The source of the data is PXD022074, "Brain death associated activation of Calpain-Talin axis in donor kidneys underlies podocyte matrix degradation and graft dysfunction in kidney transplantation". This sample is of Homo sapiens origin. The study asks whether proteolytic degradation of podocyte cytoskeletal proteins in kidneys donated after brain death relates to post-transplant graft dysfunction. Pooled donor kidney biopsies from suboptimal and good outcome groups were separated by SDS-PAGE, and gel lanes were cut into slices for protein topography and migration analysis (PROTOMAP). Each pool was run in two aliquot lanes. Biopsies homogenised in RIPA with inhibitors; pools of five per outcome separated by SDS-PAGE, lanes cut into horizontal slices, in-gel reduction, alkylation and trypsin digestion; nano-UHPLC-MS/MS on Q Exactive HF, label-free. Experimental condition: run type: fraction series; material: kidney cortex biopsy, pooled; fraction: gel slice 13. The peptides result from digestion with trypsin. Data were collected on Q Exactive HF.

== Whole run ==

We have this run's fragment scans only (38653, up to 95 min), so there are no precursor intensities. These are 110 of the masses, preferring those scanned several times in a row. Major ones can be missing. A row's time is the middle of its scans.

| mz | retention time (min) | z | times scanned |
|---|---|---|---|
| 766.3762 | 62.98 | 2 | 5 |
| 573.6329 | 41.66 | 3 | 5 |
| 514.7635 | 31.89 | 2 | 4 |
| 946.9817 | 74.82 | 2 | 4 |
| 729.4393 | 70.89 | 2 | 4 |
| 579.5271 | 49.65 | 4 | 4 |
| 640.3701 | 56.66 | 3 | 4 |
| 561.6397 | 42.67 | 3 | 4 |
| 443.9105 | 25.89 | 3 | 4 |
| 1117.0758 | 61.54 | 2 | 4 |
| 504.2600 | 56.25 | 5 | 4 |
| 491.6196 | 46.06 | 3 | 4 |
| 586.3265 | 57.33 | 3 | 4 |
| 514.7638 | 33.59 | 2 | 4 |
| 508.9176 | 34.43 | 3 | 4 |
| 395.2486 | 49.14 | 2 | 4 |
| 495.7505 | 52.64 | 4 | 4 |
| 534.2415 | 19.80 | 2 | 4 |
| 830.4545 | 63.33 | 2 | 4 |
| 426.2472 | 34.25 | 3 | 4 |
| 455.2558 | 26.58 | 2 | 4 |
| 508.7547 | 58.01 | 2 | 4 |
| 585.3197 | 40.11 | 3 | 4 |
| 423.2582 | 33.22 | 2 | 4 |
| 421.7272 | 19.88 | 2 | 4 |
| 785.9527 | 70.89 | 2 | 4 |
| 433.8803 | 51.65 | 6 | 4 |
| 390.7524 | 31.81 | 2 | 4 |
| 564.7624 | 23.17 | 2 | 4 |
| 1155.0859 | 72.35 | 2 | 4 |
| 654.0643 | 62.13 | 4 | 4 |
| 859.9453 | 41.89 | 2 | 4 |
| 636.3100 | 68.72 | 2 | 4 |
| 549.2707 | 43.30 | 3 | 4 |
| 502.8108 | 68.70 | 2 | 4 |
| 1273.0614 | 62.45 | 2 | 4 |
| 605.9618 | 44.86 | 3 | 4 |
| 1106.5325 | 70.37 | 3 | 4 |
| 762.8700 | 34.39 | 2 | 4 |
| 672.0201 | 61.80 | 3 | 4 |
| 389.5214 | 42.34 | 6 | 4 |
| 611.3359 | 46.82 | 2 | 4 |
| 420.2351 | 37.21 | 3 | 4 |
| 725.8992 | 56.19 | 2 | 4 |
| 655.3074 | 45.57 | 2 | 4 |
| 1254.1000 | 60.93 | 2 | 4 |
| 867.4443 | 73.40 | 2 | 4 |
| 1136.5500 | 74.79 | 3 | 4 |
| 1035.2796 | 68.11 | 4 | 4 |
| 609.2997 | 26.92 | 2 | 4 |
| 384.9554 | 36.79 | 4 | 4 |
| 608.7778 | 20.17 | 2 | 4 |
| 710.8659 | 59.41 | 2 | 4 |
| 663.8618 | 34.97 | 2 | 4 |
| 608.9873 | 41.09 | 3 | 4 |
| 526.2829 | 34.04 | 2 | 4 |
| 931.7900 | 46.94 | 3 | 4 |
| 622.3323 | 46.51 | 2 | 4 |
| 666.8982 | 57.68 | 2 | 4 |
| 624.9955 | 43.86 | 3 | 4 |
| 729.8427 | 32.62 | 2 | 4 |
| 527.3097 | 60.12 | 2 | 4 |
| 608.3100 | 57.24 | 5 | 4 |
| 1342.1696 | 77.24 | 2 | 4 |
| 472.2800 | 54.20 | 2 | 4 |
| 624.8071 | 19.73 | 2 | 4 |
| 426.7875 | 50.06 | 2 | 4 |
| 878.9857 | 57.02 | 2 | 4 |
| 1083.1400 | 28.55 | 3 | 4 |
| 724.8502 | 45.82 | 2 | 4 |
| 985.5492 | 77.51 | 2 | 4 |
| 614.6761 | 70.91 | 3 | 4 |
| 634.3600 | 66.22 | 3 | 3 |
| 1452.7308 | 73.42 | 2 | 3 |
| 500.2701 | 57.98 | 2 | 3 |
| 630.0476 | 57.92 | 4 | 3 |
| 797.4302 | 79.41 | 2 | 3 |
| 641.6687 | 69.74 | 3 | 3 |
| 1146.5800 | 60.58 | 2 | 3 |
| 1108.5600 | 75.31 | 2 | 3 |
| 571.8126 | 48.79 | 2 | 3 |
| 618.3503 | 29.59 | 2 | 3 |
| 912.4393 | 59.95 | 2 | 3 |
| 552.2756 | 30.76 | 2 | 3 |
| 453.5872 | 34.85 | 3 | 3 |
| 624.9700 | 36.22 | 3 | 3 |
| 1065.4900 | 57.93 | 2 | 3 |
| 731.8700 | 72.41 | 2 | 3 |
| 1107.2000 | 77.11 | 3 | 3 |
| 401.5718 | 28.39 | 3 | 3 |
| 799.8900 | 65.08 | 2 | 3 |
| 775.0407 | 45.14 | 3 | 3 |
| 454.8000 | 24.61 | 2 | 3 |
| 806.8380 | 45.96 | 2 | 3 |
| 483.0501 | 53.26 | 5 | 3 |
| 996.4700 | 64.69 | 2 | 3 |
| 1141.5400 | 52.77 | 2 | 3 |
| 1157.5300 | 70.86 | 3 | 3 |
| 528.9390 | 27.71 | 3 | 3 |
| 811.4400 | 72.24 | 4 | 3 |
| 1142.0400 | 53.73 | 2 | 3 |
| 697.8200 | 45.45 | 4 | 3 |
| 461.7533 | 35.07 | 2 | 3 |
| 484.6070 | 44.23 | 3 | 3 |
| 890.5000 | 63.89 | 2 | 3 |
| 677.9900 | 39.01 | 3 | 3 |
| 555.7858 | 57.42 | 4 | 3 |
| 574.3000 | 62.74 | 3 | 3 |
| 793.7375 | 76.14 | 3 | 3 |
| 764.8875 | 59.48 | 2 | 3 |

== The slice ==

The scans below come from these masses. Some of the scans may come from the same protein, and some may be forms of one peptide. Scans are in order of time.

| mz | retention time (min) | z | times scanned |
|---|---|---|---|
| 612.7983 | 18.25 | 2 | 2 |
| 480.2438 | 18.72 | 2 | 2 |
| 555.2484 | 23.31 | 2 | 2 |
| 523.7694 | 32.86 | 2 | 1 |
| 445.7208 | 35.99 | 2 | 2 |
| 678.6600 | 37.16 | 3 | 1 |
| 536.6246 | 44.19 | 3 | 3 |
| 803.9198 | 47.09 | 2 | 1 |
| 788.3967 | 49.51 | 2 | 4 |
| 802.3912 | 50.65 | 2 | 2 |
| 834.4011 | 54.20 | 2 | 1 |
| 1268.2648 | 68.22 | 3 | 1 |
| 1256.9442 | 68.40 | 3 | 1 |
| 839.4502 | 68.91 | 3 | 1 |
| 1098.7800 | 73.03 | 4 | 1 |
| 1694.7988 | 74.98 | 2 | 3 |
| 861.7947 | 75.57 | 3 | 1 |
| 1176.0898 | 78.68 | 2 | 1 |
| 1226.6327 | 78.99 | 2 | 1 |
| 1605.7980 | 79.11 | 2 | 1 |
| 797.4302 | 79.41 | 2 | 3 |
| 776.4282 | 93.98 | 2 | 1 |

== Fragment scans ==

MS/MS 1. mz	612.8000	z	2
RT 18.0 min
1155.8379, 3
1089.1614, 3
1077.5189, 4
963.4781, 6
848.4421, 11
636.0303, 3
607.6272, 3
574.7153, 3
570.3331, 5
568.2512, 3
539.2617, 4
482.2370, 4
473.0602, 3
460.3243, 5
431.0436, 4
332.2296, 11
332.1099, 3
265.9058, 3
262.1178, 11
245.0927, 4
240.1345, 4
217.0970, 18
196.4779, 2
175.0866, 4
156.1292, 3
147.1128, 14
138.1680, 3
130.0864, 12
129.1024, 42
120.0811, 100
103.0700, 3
Peptide call: FNDGSDEKK[Carbamidomethyl]K
Confidence: likely, 70%
Source protein: ATP synthase F(1) complex subunit alpha, mitochondrial (ATP5F1A, P25705), if the peptide is right
Fragment annotation: F immonium at 120.0811, y1-H2O at 129.1024, y1-NH3 at 130.0864, y1 at 147.1128, b2-NH3 at 245.0927, b2 at 262.1178, internal SDE at 332.1099, y2 at 332.2296, y3 at 460.3243, y8++ at 482.2370, y9++ at 539.2617, y7 at 848.4421, y8 at 963.4781, y9 at 1077.5189

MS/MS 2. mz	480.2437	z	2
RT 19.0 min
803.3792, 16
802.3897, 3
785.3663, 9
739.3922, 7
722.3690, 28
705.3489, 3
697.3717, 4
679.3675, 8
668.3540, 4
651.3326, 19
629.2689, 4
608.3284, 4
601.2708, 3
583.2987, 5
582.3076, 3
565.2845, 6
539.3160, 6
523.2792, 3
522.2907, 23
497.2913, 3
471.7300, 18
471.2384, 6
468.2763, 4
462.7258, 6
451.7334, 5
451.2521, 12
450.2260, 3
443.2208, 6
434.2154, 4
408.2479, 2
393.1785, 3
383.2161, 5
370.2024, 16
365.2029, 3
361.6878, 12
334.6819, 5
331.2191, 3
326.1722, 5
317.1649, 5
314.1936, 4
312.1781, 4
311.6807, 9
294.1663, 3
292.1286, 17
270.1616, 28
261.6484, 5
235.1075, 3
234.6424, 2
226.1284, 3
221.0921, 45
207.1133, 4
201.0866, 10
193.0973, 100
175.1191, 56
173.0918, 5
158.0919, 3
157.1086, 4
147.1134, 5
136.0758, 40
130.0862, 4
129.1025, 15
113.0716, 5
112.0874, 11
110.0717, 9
Peptide call: GYAEAHRR
Confidence: near certain, 99%
Source protein: Glutathione hydrolase 5 proenzyme (GGT5, P36269)
Fragment annotation: H immonium at 110.0717, R-NH3 immonium at 112.0874, Y immonium at 136.0758, y1-H2O at 157.1086, y1-NH3 at 158.0919, internal AE-CO at 173.0918, y1 at 175.1191, a2 at 193.0973, internal AE at 201.0866, internal YA-CO at 207.1133, b2 at 221.0921, internal YA at 235.1075, y4-NH3++ at 261.6484, y4++ at 270.1616, b3 at 292.1286, internal HR at 294.1663, y2-NH3 at 314.1936, y5-NH3++ at 326.1722, y2 at 331.2191, y5++ at 334.6819, y6-NH3++ at 361.6878, internal AHR at 365.2029, y6++ at 370.2024, y7-NH3++ at 443.2208, y3-NH3 at 451.2521, y7++ at 451.7334, y3 at 468.2763, precursor-H2O++ at 471.2384, precursor-NH3++ at 471.7300, y4-NH3 at 522.2907, y4 at 539.3160, a6 at 601.2708, b6 at 629.2689, y5-NH3 at 651.3326, y5 at 668.3540, y6-NH3 at 722.3690, y6 at 739.3922, b7 at 785.3663

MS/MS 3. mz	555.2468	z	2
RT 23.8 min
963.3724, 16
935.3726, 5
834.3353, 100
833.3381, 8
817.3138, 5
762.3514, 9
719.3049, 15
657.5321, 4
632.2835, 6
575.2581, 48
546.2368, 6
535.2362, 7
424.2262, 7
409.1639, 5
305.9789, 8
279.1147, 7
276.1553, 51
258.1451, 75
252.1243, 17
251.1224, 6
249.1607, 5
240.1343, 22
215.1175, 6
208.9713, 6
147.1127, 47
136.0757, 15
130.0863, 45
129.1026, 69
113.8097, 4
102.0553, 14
Peptide call: [Acetyl]-RFNDGSDEK
Confidence: likely, 80%
Source protein: ATP synthase F(1) complex subunit alpha, mitochondrial (ATP5F1A, P25705), if the peptide is right
Fragment annotation: E immonium at 102.0553, y1-H2O at 129.1026, y1-NH3 at 130.0863, y1 at 147.1127, y2-H2O at 258.1451, y2 at 276.1553, b7-NH3++ at 409.1639, y5 at 535.2362, precursor-H2O++ at 546.2368, b4 at 575.2581, b5 at 632.2835, b6 at 719.3049, b7-NH3 at 817.3138, b7 at 834.3353, b8 at 963.3724

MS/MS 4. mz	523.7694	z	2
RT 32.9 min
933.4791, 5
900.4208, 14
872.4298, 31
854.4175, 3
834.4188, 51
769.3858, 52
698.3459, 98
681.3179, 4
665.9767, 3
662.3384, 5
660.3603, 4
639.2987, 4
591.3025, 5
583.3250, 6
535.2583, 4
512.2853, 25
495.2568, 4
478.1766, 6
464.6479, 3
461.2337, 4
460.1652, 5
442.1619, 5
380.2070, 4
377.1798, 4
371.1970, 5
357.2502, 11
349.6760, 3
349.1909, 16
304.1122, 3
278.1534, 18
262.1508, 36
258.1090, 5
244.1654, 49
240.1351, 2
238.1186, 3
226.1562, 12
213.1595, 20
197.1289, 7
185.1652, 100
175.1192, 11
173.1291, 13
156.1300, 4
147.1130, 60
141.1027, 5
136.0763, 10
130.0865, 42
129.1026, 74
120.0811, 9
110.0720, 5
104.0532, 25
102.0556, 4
Peptide call: [Delta:H(2)C(2)]-RLTDADAMK
Confidence: toss-up, 55%
Source protein: ATP synthase F(1) complex subunit alpha, mitochondrial (ATP5F1A, P25705), if the peptide is right
Fragment annotation: M immonium at 104.0532, y1-H2O at 129.1026, y1-NH3 at 130.0865, y1 at 147.1130, internal ADA at 258.1090, y2 at 278.1534, y3 at 349.1909, b6++ at 349.6760, b4-NH3 at 495.2568, b4 at 512.2853, y5 at 535.2583, b5 at 583.3250, b6-NH3 at 681.3179, b6 at 698.3459, b7 at 769.3858, a8 at 872.4298, b8 at 900.4208

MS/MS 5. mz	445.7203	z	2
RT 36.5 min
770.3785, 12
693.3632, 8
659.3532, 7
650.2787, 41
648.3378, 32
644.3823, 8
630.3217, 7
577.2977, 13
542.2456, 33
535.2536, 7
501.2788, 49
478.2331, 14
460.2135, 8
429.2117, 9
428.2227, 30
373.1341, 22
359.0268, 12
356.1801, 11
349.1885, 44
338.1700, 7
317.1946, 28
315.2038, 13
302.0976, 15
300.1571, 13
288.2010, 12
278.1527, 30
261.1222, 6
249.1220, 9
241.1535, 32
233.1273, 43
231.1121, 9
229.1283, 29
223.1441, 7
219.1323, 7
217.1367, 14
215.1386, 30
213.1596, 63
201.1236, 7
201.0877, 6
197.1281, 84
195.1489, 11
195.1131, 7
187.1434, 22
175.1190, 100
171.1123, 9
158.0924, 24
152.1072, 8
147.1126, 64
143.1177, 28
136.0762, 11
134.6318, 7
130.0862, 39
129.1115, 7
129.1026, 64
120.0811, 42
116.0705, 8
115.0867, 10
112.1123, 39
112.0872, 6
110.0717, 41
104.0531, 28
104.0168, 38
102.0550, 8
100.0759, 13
Peptide call: [Delta:H(2)C(2)]-LTDADAMK
Confidence: very likely, 85%
Source protein: ATP synthase F(1) complex subunit alpha, mitochondrial (ATP5F1A, P25705)
Fragment annotation: M immonium at 104.0531, a1 at 112.1123, y1-H2O at 129.1026, y1-NH3 at 130.0862, y1 at 147.1126, a2 at 213.1596, b2-H2O at 223.1441, b2 at 241.1535, y2-NH3 at 261.1222, y2 at 278.1527, internal DAD at 302.0976, b3-H2O at 338.1700, y3 at 349.1885, b3 at 356.1801, internal DADA at 373.1341, y5 at 535.2536, b5 at 542.2456, y6 at 650.2787

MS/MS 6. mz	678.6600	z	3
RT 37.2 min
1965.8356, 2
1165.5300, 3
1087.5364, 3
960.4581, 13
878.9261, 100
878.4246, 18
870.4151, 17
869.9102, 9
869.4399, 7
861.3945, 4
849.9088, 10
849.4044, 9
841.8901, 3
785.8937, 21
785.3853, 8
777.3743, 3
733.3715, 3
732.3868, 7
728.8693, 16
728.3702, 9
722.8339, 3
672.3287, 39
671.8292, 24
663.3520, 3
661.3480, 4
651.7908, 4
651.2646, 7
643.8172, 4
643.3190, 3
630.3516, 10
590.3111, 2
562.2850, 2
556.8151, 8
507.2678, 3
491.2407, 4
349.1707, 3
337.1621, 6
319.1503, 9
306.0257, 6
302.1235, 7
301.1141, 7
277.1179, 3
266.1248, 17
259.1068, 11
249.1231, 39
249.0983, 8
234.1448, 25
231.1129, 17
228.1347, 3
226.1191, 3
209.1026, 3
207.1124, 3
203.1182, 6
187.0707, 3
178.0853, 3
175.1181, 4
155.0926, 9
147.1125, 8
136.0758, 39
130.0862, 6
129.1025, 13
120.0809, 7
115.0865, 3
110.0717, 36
Peptide call: HQAPC[Carbamidomethyl]GPQAFAHAAVAADSK
Confidence: near certain, 99%
Source protein: Glutathione hydrolase 5 proenzyme (GGT5, P36269)
Fragment annotation: H immonium at 110.0717, F immonium at 120.0809, y1-H2O at 129.1025, y1-NH3 at 130.0862, y1 at 147.1125, y2 at 234.1448, b2-NH3 at 249.0983, b2 at 266.1248, b3-H2O at 319.1503, b3 at 337.1621, y3 at 349.1707, y5 at 491.2407, y6 at 590.3111, y13++ at 643.8172, b6 at 651.2646, b12++ at 651.7908, y7 at 661.3480, b14++ at 722.8339, y8 at 732.3868, y17++ at 849.4044, y17++ isotope at 849.9088, y9 at 869.4399, y11 at 1087.5364, b11 at 1165.5300

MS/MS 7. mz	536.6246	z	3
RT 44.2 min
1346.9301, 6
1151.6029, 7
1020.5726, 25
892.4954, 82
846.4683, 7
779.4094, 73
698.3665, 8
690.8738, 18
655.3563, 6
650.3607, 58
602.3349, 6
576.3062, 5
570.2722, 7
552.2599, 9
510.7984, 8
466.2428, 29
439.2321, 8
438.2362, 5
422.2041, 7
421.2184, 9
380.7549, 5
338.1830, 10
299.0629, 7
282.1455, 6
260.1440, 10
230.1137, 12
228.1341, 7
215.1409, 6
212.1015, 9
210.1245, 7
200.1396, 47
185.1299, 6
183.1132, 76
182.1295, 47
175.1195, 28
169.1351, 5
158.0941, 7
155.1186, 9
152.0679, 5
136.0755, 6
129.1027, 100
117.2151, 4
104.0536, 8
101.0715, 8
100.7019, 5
Peptide call: QVAGTMKLELAQYR
Confidence: near certain, 99%
Source protein: ATP synthase F(1) complex subunit alpha, mitochondrial (ATP5F1A, P25705)
Fragment annotation: a1 at 101.0715, M immonium at 104.0536, Y immonium at 136.0755, y1-NH3 at 158.0941, y1 at 175.1195, internal LA at 185.1299, a2 at 200.1396, b2-H2O at 210.1245, internal AGT-H2O at 212.1015, b2 at 228.1341, internal AGT at 230.1137, internal MK at 260.1440, b3-NH3 at 282.1455, y2 at 338.1830, y7-NH3++ at 438.2362, b5-H2O at 439.2321, y3 at 466.2428, y8++ at 510.7984, b6-H2O at 570.2722, y9++ at 576.3062, y5 at 650.3607, y11++ at 655.3563, y12++ at 690.8738, b7-H2O at 698.3665, y6 at 779.4094, y7 at 892.4954, y8 at 1020.5726, y9 at 1151.6029

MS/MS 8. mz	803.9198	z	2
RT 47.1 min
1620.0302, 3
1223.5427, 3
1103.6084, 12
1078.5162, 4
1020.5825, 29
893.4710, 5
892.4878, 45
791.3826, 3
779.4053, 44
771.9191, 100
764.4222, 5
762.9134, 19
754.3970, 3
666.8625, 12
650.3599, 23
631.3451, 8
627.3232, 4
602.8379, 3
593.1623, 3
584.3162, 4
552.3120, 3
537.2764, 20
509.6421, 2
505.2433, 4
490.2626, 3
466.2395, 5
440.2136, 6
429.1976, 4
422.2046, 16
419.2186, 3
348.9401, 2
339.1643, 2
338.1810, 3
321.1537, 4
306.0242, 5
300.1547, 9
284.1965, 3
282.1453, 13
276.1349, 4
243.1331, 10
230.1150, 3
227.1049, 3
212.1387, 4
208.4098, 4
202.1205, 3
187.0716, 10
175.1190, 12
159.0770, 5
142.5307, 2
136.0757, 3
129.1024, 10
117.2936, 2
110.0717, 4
Against scan 7, this peptide measures about 1.03 Da lighter. The peaks in common include scan 7's y1, y2, y3, y5, y6, y7 and y8.
Peptide call: [Gln->pyro-Glu]-QVAGTM[Oxidation]KLELAQYR
Confidence: near certain, 99%
Source protein: ATP synthase F(1) complex subunit alpha, mitochondrial (ATP5F1A, P25705)
Fragment annotation: Y immonium at 136.0757, internal GT at 159.0770, y1 at 175.1190, internal AGT at 230.1150, internal LE at 243.1331, internal M[Oxidation]K at 276.1349, b3 at 282.1453, b4-H2O at 321.1537, y2 at 338.1810, b4 at 339.1643, b5-H2O at 422.2046, b5 at 440.2136, y3 at 466.2395, y4 at 537.2764, y9-CH4SO++ at 552.3120, y9++ at 584.3162, y5 at 650.3599, precursor-CH4SO++ at 771.9191, y6 at 779.4053, y7 at 892.4878, b9-CH4SO at 893.4710, y8 at 1020.5825

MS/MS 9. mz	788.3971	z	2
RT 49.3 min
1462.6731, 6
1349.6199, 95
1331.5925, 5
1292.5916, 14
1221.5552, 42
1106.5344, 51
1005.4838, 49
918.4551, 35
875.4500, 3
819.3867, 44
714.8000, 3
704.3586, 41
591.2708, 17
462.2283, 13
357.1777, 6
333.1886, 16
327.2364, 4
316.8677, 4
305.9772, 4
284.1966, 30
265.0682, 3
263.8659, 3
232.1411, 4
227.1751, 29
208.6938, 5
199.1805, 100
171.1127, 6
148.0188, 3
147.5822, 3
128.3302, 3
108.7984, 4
Peptide call: ILGADTSVDLEETGR
Confidence: near certain, 99%
Source protein: ATP synthase F(1) complex subunit alpha, mitochondrial (ATP5F1A, P25705)
Fragment annotation: internal LG at 171.1127, a2 at 199.1805, b2 at 227.1751, y2 at 232.1411, b3 at 284.1966, y3 at 333.1886, internal LGAD at 357.1777, y4 at 462.2283, y5 at 591.2708, y6 at 704.3586, y7 at 819.3867, y8 at 918.4551, y9 at 1005.4838, y10 at 1106.5344, y11 at 1221.5552, y12 at 1292.5916, y13-H2O at 1331.5925, y13 at 1349.6199

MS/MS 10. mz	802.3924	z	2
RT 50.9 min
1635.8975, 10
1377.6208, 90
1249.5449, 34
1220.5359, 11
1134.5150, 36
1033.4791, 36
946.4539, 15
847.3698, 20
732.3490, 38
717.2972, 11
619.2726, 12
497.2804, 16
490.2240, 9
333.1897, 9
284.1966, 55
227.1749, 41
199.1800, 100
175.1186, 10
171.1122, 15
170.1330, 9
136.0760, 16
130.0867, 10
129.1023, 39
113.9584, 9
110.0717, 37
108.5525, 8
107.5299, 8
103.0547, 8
Compared with scan 9, the neutral mass is about 27.99 Da heavier. Recurring here: that scan's b2 and b3. Moved by the same mass: that scan's y4 to 490.2240, y5 to 619.2726, y6 to 732.3490, y7 to 847.3698, y8 to 946.4539.
Peptide call: ILGADTSVDLEET[Formyl]GR
Confidence: likely, 80%
Source protein: ATP synthase F(1) complex subunit alpha, mitochondrial (ATP5F1A, P25705), if the peptide is right
Fragment annotation: internal LG at 171.1122, y1 at 175.1186, a2 at 199.1800, b2 at 227.1749, b3 at 284.1966, y4 at 490.2240, y5 at 619.2726, y6 at 732.3490, y7 at 847.3698, y8 at 946.4539, y9 at 1033.4791, y10 at 1134.5150, y11 at 1249.5449, y13 at 1377.6208

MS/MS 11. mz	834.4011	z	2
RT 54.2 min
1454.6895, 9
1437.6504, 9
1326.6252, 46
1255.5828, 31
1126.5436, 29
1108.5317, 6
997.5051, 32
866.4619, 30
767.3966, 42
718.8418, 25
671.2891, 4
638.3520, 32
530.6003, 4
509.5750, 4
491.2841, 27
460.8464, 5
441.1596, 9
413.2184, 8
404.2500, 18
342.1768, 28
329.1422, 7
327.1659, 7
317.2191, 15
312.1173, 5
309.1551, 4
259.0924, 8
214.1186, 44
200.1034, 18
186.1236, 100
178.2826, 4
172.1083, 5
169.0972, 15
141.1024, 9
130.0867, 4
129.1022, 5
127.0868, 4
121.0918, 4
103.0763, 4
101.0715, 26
Peptide call: NVQAEEMVEFSSGLK
Confidence: near certain, 99%
Source protein: ATP synthase F(1) complex subunit alpha, mitochondrial (ATP5F1A, P25705)
Fragment annotation: Q immonium at 101.0715, y1-H2O at 129.1022, y1-NH3 at 130.0867, internal QA-CO at 172.1083, a2 at 186.1236, internal QA at 200.1034, b2 at 214.1186, internal EE at 259.0924, y3 at 317.2191, b3 at 342.1768, y4 at 404.2500, b4 at 413.2184, y5 at 491.2841, y6 at 638.3520, y13-H2O++ at 718.8418, y7 at 767.3966, y8 at 866.4619, y9 at 997.5051, y10-H2O at 1108.5317, y10 at 1126.5436, y11 at 1255.5828, y12 at 1326.6252, y13-NH3 at 1437.6504, y13 at 1454.6895

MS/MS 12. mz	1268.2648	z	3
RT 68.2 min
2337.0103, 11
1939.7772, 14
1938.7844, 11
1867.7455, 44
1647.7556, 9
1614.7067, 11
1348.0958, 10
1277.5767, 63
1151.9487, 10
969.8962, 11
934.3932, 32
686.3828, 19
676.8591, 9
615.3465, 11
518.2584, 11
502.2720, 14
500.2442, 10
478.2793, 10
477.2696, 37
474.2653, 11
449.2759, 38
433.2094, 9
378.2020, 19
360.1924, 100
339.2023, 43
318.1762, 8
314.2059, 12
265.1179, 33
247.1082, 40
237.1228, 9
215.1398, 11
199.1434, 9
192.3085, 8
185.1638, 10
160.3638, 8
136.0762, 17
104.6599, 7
Peptide call: YTIVVSATASDAAPLQYLAPYSGC[Carbamidomethyl]SMGEYFRDNGK
Confidence: toss-up, 60%
Source protein: ATP synthase F(1) complex subunit alpha, mitochondrial (ATP5F1A, P25705), if the peptide is right
Fragment annotation: Y immonium at 136.0762, internal VV at 199.1434, internal TI at 215.1398, a2 at 237.1228, b2-H2O at 247.1082, b2 at 265.1179, internal TIV at 314.2059, y3 at 318.1762, internal PLQ at 339.2023, b3-H2O at 360.1924, b3 at 378.2020, y4 at 433.2094, a4 at 449.2759, b4 at 477.2696, internal PLQYL at 615.3465, internal PLQYLA at 686.3828, y16++ at 934.3932, y17++ at 969.8962, y24++ at 1348.0958, y16 at 1867.7455, y17 at 1938.7844, y17 isotope at 1939.7772

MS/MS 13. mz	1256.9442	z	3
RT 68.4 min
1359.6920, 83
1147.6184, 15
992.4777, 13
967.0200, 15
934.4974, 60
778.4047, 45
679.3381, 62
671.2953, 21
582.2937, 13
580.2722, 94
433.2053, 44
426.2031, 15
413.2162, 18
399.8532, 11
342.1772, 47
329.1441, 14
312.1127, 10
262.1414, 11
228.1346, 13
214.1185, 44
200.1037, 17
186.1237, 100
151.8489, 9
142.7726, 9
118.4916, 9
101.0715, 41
Relative to scan 11, the neutral mass is about 2101.02 Da heavier. Recurring here: that scan's b2, b3 and b4.
Peptide call: NVQAEEMVEFSSGLKGM[Oxidation]SLNLEPDNVGVVVFGNDK
Confidence: toss-up, 55%
Close rivals: NVQAEEM[Oxidation]VEFSSGLKGMSLNLEPDNVGVVVFGNDK (long shot, 35%)
Source protein: ATP synthase F(1) complex subunit alpha, mitochondrial (ATP5F1A, P25705)
Fragment annotation, taking the likeliest candidate: Q immonium at 101.0715, a2 at 186.1237, internal QA at 200.1037, b2 at 214.1185, internal VQ at 228.1346, y2 at 262.1414, internal QAE at 329.1441, b3 at 342.1772, b4 at 413.2162, y4 at 433.2053, y5 at 580.2722, b6 at 671.2953, y6 at 679.3381, y7 at 778.4047, y9 at 934.4974, y11 at 1147.6184, y13 at 1359.6920

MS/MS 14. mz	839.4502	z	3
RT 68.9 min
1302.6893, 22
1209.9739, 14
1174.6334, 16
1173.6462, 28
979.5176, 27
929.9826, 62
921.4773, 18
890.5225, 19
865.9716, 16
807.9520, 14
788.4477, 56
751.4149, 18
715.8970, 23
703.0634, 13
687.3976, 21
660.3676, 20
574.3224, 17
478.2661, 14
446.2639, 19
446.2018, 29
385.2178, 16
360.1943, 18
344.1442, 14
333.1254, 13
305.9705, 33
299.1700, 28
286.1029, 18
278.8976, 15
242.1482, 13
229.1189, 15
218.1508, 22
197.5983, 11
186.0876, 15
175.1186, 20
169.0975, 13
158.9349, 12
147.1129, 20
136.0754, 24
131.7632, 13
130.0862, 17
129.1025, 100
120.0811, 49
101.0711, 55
Peptide call: LGQM[Oxidation]LVEDIAKEGSQLTLQDLAK
Confidence: near certain, 99%
Source protein: Glutathione hydrolase 5 proenzyme (GGT5, P36269)
Fragment annotation: Q immonium at 101.0711, y1-H2O at 129.1025, y1-NH3 at 130.0862, y1 at 147.1129, internal GQ at 186.0876, y2 at 218.1508, internal VE at 229.1189, internal QL at 242.1482, b3 at 299.1700, internal VED at 344.1442, internal M[Oxidation]LV at 360.1943, b4 at 446.2018, y4 at 446.2639, y5 at 574.3224, y6 at 687.3976, y13++ at 715.8970, y14++ at 751.4149, y7 at 788.4477, y15++ at 807.9520, y17-NH3++ at 921.4773, y17++ at 929.9826, y18++ at 979.5176, y11 at 1173.6462, y12 at 1302.6893

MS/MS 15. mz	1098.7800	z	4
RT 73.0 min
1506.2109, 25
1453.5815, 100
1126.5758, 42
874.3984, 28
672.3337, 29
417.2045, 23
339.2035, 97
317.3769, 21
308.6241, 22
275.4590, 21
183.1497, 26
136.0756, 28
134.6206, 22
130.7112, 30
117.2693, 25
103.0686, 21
Peptide call: RLTDADAMKYTIVVSATASDAAPLQYLAPYSGC[Carbamidomethyl]SMGEYFR picked at isotope +2
Confidence: toss-up, 55%
Source protein: ATP synthase F(1) complex subunit alpha, mitochondrial (ATP5F1A, P25705), if the peptide is right
Fragment annotation: Y immonium at 136.0756, internal PLQ at 339.2035, b6 at 672.3337, b8 at 874.3984, b22++ at 1126.5758, y12 at 1453.5815, y28++ at 1506.2109

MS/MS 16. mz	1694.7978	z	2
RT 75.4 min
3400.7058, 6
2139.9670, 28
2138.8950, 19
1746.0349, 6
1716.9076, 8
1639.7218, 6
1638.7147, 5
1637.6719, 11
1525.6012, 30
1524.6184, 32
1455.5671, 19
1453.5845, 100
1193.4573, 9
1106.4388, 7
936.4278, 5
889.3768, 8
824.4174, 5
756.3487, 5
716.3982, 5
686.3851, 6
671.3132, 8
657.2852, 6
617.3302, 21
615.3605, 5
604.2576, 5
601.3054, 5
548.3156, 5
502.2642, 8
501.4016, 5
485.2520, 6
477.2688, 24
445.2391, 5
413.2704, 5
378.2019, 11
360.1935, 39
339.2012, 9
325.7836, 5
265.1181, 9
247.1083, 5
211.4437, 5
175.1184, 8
Peptide call: YTIVVSATASDAAPLQYLAPYSGC[Carbamidomethyl]SMGEYFR
Confidence: very likely, 90%
Source protein: ATP synthase F(1) complex subunit alpha, mitochondrial (ATP5F1A, P25705)
Fragment annotation: y1 at 175.1184, b2-H2O at 247.1083, b2 at 265.1181, internal PLQ at 339.2012, b3-H2O at 360.1935, b3 at 378.2019, b4 at 477.2688, y3 at 485.2520, internal PLQY at 502.2642, y5 at 671.3132, internal PLQYLA at 686.3851, b7-H2O at 716.3982, y7 at 889.3768, y9 at 1106.4388, y10 at 1193.4573, y12 at 1453.5845, y13 at 1524.6184

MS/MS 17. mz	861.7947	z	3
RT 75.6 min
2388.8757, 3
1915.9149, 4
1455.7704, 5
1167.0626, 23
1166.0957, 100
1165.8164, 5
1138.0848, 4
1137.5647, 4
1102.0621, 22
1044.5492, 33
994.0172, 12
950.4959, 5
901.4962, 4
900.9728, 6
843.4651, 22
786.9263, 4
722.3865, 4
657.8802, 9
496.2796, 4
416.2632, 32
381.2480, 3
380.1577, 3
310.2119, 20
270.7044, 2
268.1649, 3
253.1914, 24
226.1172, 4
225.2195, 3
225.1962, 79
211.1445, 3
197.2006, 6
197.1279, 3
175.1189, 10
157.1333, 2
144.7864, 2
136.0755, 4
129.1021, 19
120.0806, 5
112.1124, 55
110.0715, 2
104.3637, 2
Peptide call: [Delta:H(2)C(2)]-ILGADTSVDLEETGRVLSIGDGIAR
Confidence: likely, 80%
Source protein: ATP synthase F(1) complex subunit alpha, mitochondrial (ATP5F1A, P25705), if the peptide is right
Fragment annotation: a1 at 112.1124, y1 at 175.1189, a2 at 225.1962, b2 at 253.1914, b3 at 310.2119, b4 at 381.2480, y4 at 416.2632, b5 at 496.2796, y13++ at 657.8802, y14++ at 722.3865, y15++ at 786.9263, y16++ at 843.4651, y17++ at 900.9728, y9 at 901.4962, y18++ at 950.4959, y19++ at 994.0172, y20++ at 1044.5492, y21++ at 1102.0621, y22++ at 1137.5647, y23++ at 1166.0957

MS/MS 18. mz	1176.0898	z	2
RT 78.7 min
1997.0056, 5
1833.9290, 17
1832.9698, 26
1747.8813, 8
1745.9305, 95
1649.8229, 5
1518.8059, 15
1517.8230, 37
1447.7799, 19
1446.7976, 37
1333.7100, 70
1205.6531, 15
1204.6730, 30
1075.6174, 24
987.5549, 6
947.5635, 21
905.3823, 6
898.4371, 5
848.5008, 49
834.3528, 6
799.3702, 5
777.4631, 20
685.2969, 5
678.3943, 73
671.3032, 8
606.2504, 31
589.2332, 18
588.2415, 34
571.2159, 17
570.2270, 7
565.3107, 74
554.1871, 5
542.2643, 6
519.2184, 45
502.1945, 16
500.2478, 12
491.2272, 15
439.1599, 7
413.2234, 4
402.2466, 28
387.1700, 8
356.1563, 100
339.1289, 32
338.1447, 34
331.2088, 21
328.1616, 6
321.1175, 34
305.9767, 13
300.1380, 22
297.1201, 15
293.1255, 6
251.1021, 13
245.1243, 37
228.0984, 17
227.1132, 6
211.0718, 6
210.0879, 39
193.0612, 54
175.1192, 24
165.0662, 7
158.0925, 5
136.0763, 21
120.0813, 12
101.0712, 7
Peptide call: [Acetyl]-QGQYSPMAIEEQVAVIYAGVR
Confidence: likely, 70%
Source protein: ATP synthase F(1) complex subunit alpha, mitochondrial (ATP5F1A, P25705), if the peptide is right
Fragment annotation: Q immonium at 101.0712, Y immonium at 136.0763, y1-NH3 at 158.0925, y1 at 175.1192, b2-H2O at 210.0879, b2-NH3 at 211.0718, b2 at 228.0984, internal YS at 251.1021, internal PMA at 300.1380, a3 at 328.1616, y3 at 331.2088, b3-H2O at 338.1447, b3-NH3 at 339.1289, b3 at 356.1563, internal SPMA at 387.1700, y4 at 402.2466, internal PMAI at 413.2234, a4 at 491.2272, b4-NH3 at 502.1945, b4 at 519.2184, internal PMAIE at 542.2643, y5 at 565.3107, b5-H2O at 588.2415, b5 at 606.2504, internal PMAIEE at 671.3032, y6 at 678.3943, b6-H2O at 685.2969, y7 at 777.4631, b7 at 834.3528, y8 at 848.5008, b8 at 905.3823, y9 at 947.5635, y10 at 1075.6174, y11 at 1204.6730, y12 at 1333.7100, y13 at 1446.7976, y14 at 1517.8230, y16 at 1745.9305, y17 at 1832.9698

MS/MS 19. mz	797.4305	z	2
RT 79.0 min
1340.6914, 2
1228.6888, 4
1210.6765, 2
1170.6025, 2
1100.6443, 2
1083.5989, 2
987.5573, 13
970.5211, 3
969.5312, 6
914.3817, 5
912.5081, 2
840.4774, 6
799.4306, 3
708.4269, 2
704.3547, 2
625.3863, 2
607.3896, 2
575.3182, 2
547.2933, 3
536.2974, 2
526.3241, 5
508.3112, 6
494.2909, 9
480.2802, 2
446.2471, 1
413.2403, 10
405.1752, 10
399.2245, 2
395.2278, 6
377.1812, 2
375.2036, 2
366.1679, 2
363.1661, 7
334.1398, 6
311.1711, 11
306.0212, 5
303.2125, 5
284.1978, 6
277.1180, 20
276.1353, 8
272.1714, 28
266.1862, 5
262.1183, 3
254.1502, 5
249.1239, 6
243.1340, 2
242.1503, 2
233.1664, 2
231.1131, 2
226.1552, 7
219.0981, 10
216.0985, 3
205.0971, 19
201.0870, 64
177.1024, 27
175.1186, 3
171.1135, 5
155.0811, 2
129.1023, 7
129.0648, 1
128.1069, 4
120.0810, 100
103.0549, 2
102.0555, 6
Peptide call: [Acetyl]-LKEIVTNFLAGFEA
Confidence: very likely, 85%
Source protein: ATP synthase F(1) complex subunit alpha, mitochondrial (ATP5F1A, P25705)
Fragment annotation: E immonium at 102.0555, F immonium at 120.0810, a1 at 128.1069, internal AG at 129.0648, internal GF-CO at 177.1024, y2-H2O at 201.0870, internal GF at 205.0971, internal TN at 216.0985, y2 at 219.0981, internal LAG at 242.1503, internal EI at 243.1340, internal FE-CO at 249.1239, internal NF at 262.1183, b2-H2O at 266.1862, internal AGF at 276.1353, internal FE at 277.1180, b2 at 284.1978, internal GFE at 334.1398, internal TNF at 363.1661, y3 at 366.1679, internal NFL at 375.2036, b3-H2O at 395.2278, y4-H2O at 405.1752, b3 at 413.2403, b4-H2O at 508.3112, b4 at 526.3241, b5-H2O at 607.3896, b5 at 625.3863, b6-H2O at 708.4269, b7 at 840.4774, b8-H2O at 969.5312, b8-NH3 at 970.5211, b8 at 987.5573, b9-NH3 at 1083.5989, b9 at 1100.6443, b11-H2O at 1210.6765, b11 at 1228.6888

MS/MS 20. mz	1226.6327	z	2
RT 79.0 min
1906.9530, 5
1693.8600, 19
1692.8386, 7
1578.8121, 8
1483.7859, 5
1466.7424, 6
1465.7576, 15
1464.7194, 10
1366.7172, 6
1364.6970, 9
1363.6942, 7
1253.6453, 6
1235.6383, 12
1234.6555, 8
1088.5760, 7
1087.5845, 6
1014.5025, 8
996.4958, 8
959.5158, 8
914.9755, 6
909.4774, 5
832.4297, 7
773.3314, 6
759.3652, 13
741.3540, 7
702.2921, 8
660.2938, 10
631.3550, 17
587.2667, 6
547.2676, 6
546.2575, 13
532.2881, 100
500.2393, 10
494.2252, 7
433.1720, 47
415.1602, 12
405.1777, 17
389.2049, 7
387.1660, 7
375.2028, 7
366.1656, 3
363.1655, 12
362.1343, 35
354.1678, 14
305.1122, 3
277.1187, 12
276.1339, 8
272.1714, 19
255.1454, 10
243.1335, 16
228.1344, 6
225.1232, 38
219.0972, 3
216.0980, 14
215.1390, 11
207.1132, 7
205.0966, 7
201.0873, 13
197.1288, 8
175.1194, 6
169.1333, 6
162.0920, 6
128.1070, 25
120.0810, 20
Peptide call: [Acetyl]-ISEQSDAKLKEIVTNFLAGFEA
Confidence: toss-up, 40%
Source protein: ATP synthase F(1) complex subunit alpha, mitochondrial (ATP5F1A, P25705), if the peptide is right
Fragment annotation: F immonium at 120.0810, a1 at 128.1070, y2-H2O at 201.0873, a2 at 215.1390, y2 at 219.0972, b2-H2O at 225.1232, b2 at 243.1335, internal AGF at 276.1339, b3-H2O at 354.1678, internal TNF at 363.1655, y3 at 366.1656, internal NFL at 375.2028, y4-H2O at 405.1777, y5 at 494.2252, b4 at 500.2393, b5 at 587.2667, b6 at 702.2921, b7 at 773.3314, b16-NH3++ at 914.9755, b9-H2O at 996.4958, b9 at 1014.5025, b11-H2O at 1253.6453, b12-H2O at 1366.7172, b13 at 1483.7859

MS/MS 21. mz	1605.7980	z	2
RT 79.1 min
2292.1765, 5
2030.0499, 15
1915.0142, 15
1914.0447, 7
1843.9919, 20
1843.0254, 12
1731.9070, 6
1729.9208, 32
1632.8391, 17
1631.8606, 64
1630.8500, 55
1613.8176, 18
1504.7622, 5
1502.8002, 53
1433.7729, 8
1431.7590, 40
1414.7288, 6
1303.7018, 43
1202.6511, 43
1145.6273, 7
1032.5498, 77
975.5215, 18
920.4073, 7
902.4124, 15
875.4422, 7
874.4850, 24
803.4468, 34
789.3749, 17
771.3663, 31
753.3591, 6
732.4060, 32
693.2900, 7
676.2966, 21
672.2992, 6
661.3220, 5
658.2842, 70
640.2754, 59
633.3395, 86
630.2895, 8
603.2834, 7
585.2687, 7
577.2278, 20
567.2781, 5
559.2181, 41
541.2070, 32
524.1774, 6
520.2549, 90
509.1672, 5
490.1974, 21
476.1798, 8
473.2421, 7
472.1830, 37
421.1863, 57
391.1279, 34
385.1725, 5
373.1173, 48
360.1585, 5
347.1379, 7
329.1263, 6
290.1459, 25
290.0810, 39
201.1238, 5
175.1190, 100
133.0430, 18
Peptide call: SVC[Carbamidomethyl]ETVLMDFDALVQAQTGLGTAAVIVMDR
Confidence: near certain, 99%
Source protein: NADH dehydrogenase [ubiquinone] flavoprotein 1, mitochondrial (NDUFV1, P49821)
Fragment annotation: C(cam) immonium at 133.0430, y1 at 175.1190, internal TV at 201.1238, internal C[Carbamidomethyl]E at 290.0810, y2 at 290.1459, b3-H2O at 329.1263, b3 at 347.1379, internal LMD at 360.1585, internal C[Carbamidomethyl]ET-H2O at 373.1173, internal C[Carbamidomethyl]ET at 391.1279, y3 at 421.1863, b4 at 476.1798, internal VC[Carbamidomethyl]ET at 490.1974, internal MDFD at 509.1672, y4 at 520.2549, b5-H2O at 559.2181, b5 at 577.2278, y5 at 633.3395, b6-H2O at 658.2842, b6 at 676.2966, y6 at 732.4060, b7-H2O at 771.3663, b7 at 789.3749, y7 at 803.4468, y8 at 874.4850, b8-H2O at 902.4124, y9 at 975.5215, y10 at 1032.5498, y11 at 1145.6273, y12 at 1202.6511, y13 at 1303.7018, y14-NH3 at 1414.7288, y14 at 1431.7590, y15 at 1502.8002, y16-NH3 at 1613.8176, y16 at 1630.8500, y16 isotope at 1631.8606, y17 at 1729.9208, y18 at 1843.0254, y19 at 1914.0447

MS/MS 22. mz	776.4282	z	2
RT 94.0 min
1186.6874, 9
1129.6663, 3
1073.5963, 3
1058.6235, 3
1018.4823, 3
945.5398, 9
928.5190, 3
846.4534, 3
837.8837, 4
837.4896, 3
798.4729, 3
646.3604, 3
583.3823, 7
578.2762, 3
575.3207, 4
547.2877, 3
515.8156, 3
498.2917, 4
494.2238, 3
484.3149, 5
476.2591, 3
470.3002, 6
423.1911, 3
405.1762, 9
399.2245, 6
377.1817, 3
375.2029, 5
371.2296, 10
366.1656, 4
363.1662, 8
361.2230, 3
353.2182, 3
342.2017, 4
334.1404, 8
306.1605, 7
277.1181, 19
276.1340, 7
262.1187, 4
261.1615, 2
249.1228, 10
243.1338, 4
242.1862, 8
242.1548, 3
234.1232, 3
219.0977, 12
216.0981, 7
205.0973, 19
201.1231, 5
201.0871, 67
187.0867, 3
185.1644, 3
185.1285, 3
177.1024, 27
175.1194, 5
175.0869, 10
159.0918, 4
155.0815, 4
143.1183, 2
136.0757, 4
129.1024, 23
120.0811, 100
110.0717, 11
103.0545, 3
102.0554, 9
Compared with scan 19, the neutral mass is about 42.00 Da lighter. Shared peaks include that scan's y2 and y3. Shifted by that mass: scan 19's b2 to 242.1862, b3 to 371.2296, b4 to 484.3149, b5 to 583.3823, b7 to 798.4729.
Peptide call: LKEIVTNFLAGFEA
Confidence: near certain, 99%
Source protein: ATP synthase F(1) complex subunit alpha, mitochondrial (ATP5F1A, P25705)
Fragment annotation: E immonium at 102.0554, F immonium at 120.0811, internal GF-CO at 177.1024, internal LA at 185.1285, y2-H2O at 201.0871, internal VT at 201.1231, internal GF at 205.0973, internal TN at 216.0981, y2 at 219.0977, internal NF-CO at 234.1232, b2 at 242.1862, internal EI at 243.1338, internal FE-CO at 249.1228, internal FL at 261.1615, internal NF at 262.1187, internal AGF at 276.1340, internal FE at 277.1181, internal GFE at 334.1404, internal EIV at 342.2017, b3-H2O at 353.2182, internal TNF at 363.1662, y3 at 366.1656, b3 at 371.2296, internal NFL at 375.2029, y4-H2O at 405.1762, y4 at 423.1911, internal KEIV at 470.3002, b4 at 484.3149, y5 at 494.2238, b5 at 583.3823, b7 at 798.4729, b8-NH3 at 928.5190, b8 at 945.5398, b9 at 1058.6235, b10 at 1129.6663, b11 at 1186.6874

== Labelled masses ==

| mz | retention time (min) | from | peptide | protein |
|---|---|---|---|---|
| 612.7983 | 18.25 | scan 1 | FNDGSDEKK[Carbamidomethyl]K (uncertain) | ATP5F1A, if the peptide is right |
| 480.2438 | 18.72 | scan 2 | GYAEAHRR | GGT5 |
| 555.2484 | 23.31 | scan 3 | [Acetyl]-RFNDGSDEK (uncertain) | ATP5F1A, if the peptide is right |
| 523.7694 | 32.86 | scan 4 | [Delta:H(2)C(2)]-RLTDADAMK (uncertain) | ATP5F1A, if the peptide is right |
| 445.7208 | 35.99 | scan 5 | [Delta:H(2)C(2)]-LTDADAMK | ATP5F1A |
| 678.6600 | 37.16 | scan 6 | HQAPC[Carbamidomethyl]GPQAFAHAAVAADSK | GGT5 |
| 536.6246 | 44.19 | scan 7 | QVAGTMKLELAQYR | ATP5F1A |
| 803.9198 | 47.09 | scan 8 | [Gln->pyro-Glu]-QVAGTM[Oxidation]KLELAQYR | ATP5F1A |
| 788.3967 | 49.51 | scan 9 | ILGADTSVDLEETGR | ATP5F1A |
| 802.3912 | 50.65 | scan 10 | ILGADTSVDLEET[Formyl]GR (uncertain) | ATP5F1A, if the peptide is right |
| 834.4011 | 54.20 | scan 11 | NVQAEEMVEFSSGLK | ATP5F1A |
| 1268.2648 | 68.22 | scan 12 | YTIVVSATASDAAPLQYLAPYSGC[Carbamidomethyl]SMGEYFRDNGK (uncertain) | ATP5F1A, if the peptide is right |
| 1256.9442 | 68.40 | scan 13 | NVQAEEMVEFSSGLKGM[Oxidation]SLNLEPDNVGVVVFGNDK (site uncertain) | ATP5F1A |
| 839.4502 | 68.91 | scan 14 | LGQM[Oxidation]LVEDIAKEGSQLTLQDLAK | GGT5 |
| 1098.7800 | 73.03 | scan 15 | RLTDADAMKYTIVVSATASDAAPLQYLAPYSGC[Carbamidomethyl]SMGEYFR picked at isotope +2 (uncertain) | ATP5F1A, if the peptide is right |
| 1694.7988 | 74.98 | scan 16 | YTIVVSATASDAAPLQYLAPYSGC[Carbamidomethyl]SMGEYFR | ATP5F1A |
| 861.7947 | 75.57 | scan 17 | [Delta:H(2)C(2)]-ILGADTSVDLEETGRVLSIGDGIAR (uncertain) | ATP5F1A, if the peptide is right |
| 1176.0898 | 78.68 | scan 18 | [Acetyl]-QGQYSPMAIEEQVAVIYAGVR (uncertain) | ATP5F1A, if the peptide is right |
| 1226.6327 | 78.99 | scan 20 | [Acetyl]-ISEQSDAKLKEIVTNFLAGFEA (only a guess) | ATP5F1A, if the peptide is right |
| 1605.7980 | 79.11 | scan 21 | SVC[Carbamidomethyl]ETVLMDFDALVQAQTGLGTAAVIVMDR | NDUFV1 |
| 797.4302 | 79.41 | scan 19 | [Acetyl]-LKEIVTNFLAGFEA | ATP5F1A |
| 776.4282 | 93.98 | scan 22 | LKEIVTNFLAGFEA | ATP5F1A |

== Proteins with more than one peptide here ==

- Scans 2, 6 and 14: 3 peptides of Glutathione hydrolase 5 proenzyme (GGT5, P36269). These scans cover residues 32-51, 146-153 and 240-262 of its 586 residues.
- Scans 5, 7, 8, 9, 11, 13, 16, 19 and 22: 7 peptides of ATP synthase F(1) complex subunit alpha, mitochondrial (ATP5F1A, P25705). These scans cover residues 59-73, 89-123, 263-301, 428-441 and 540-553 of its 553 residues. Scans 1, 3, 4, 10, 12, 15, 17, 18 and 20 may belong here too.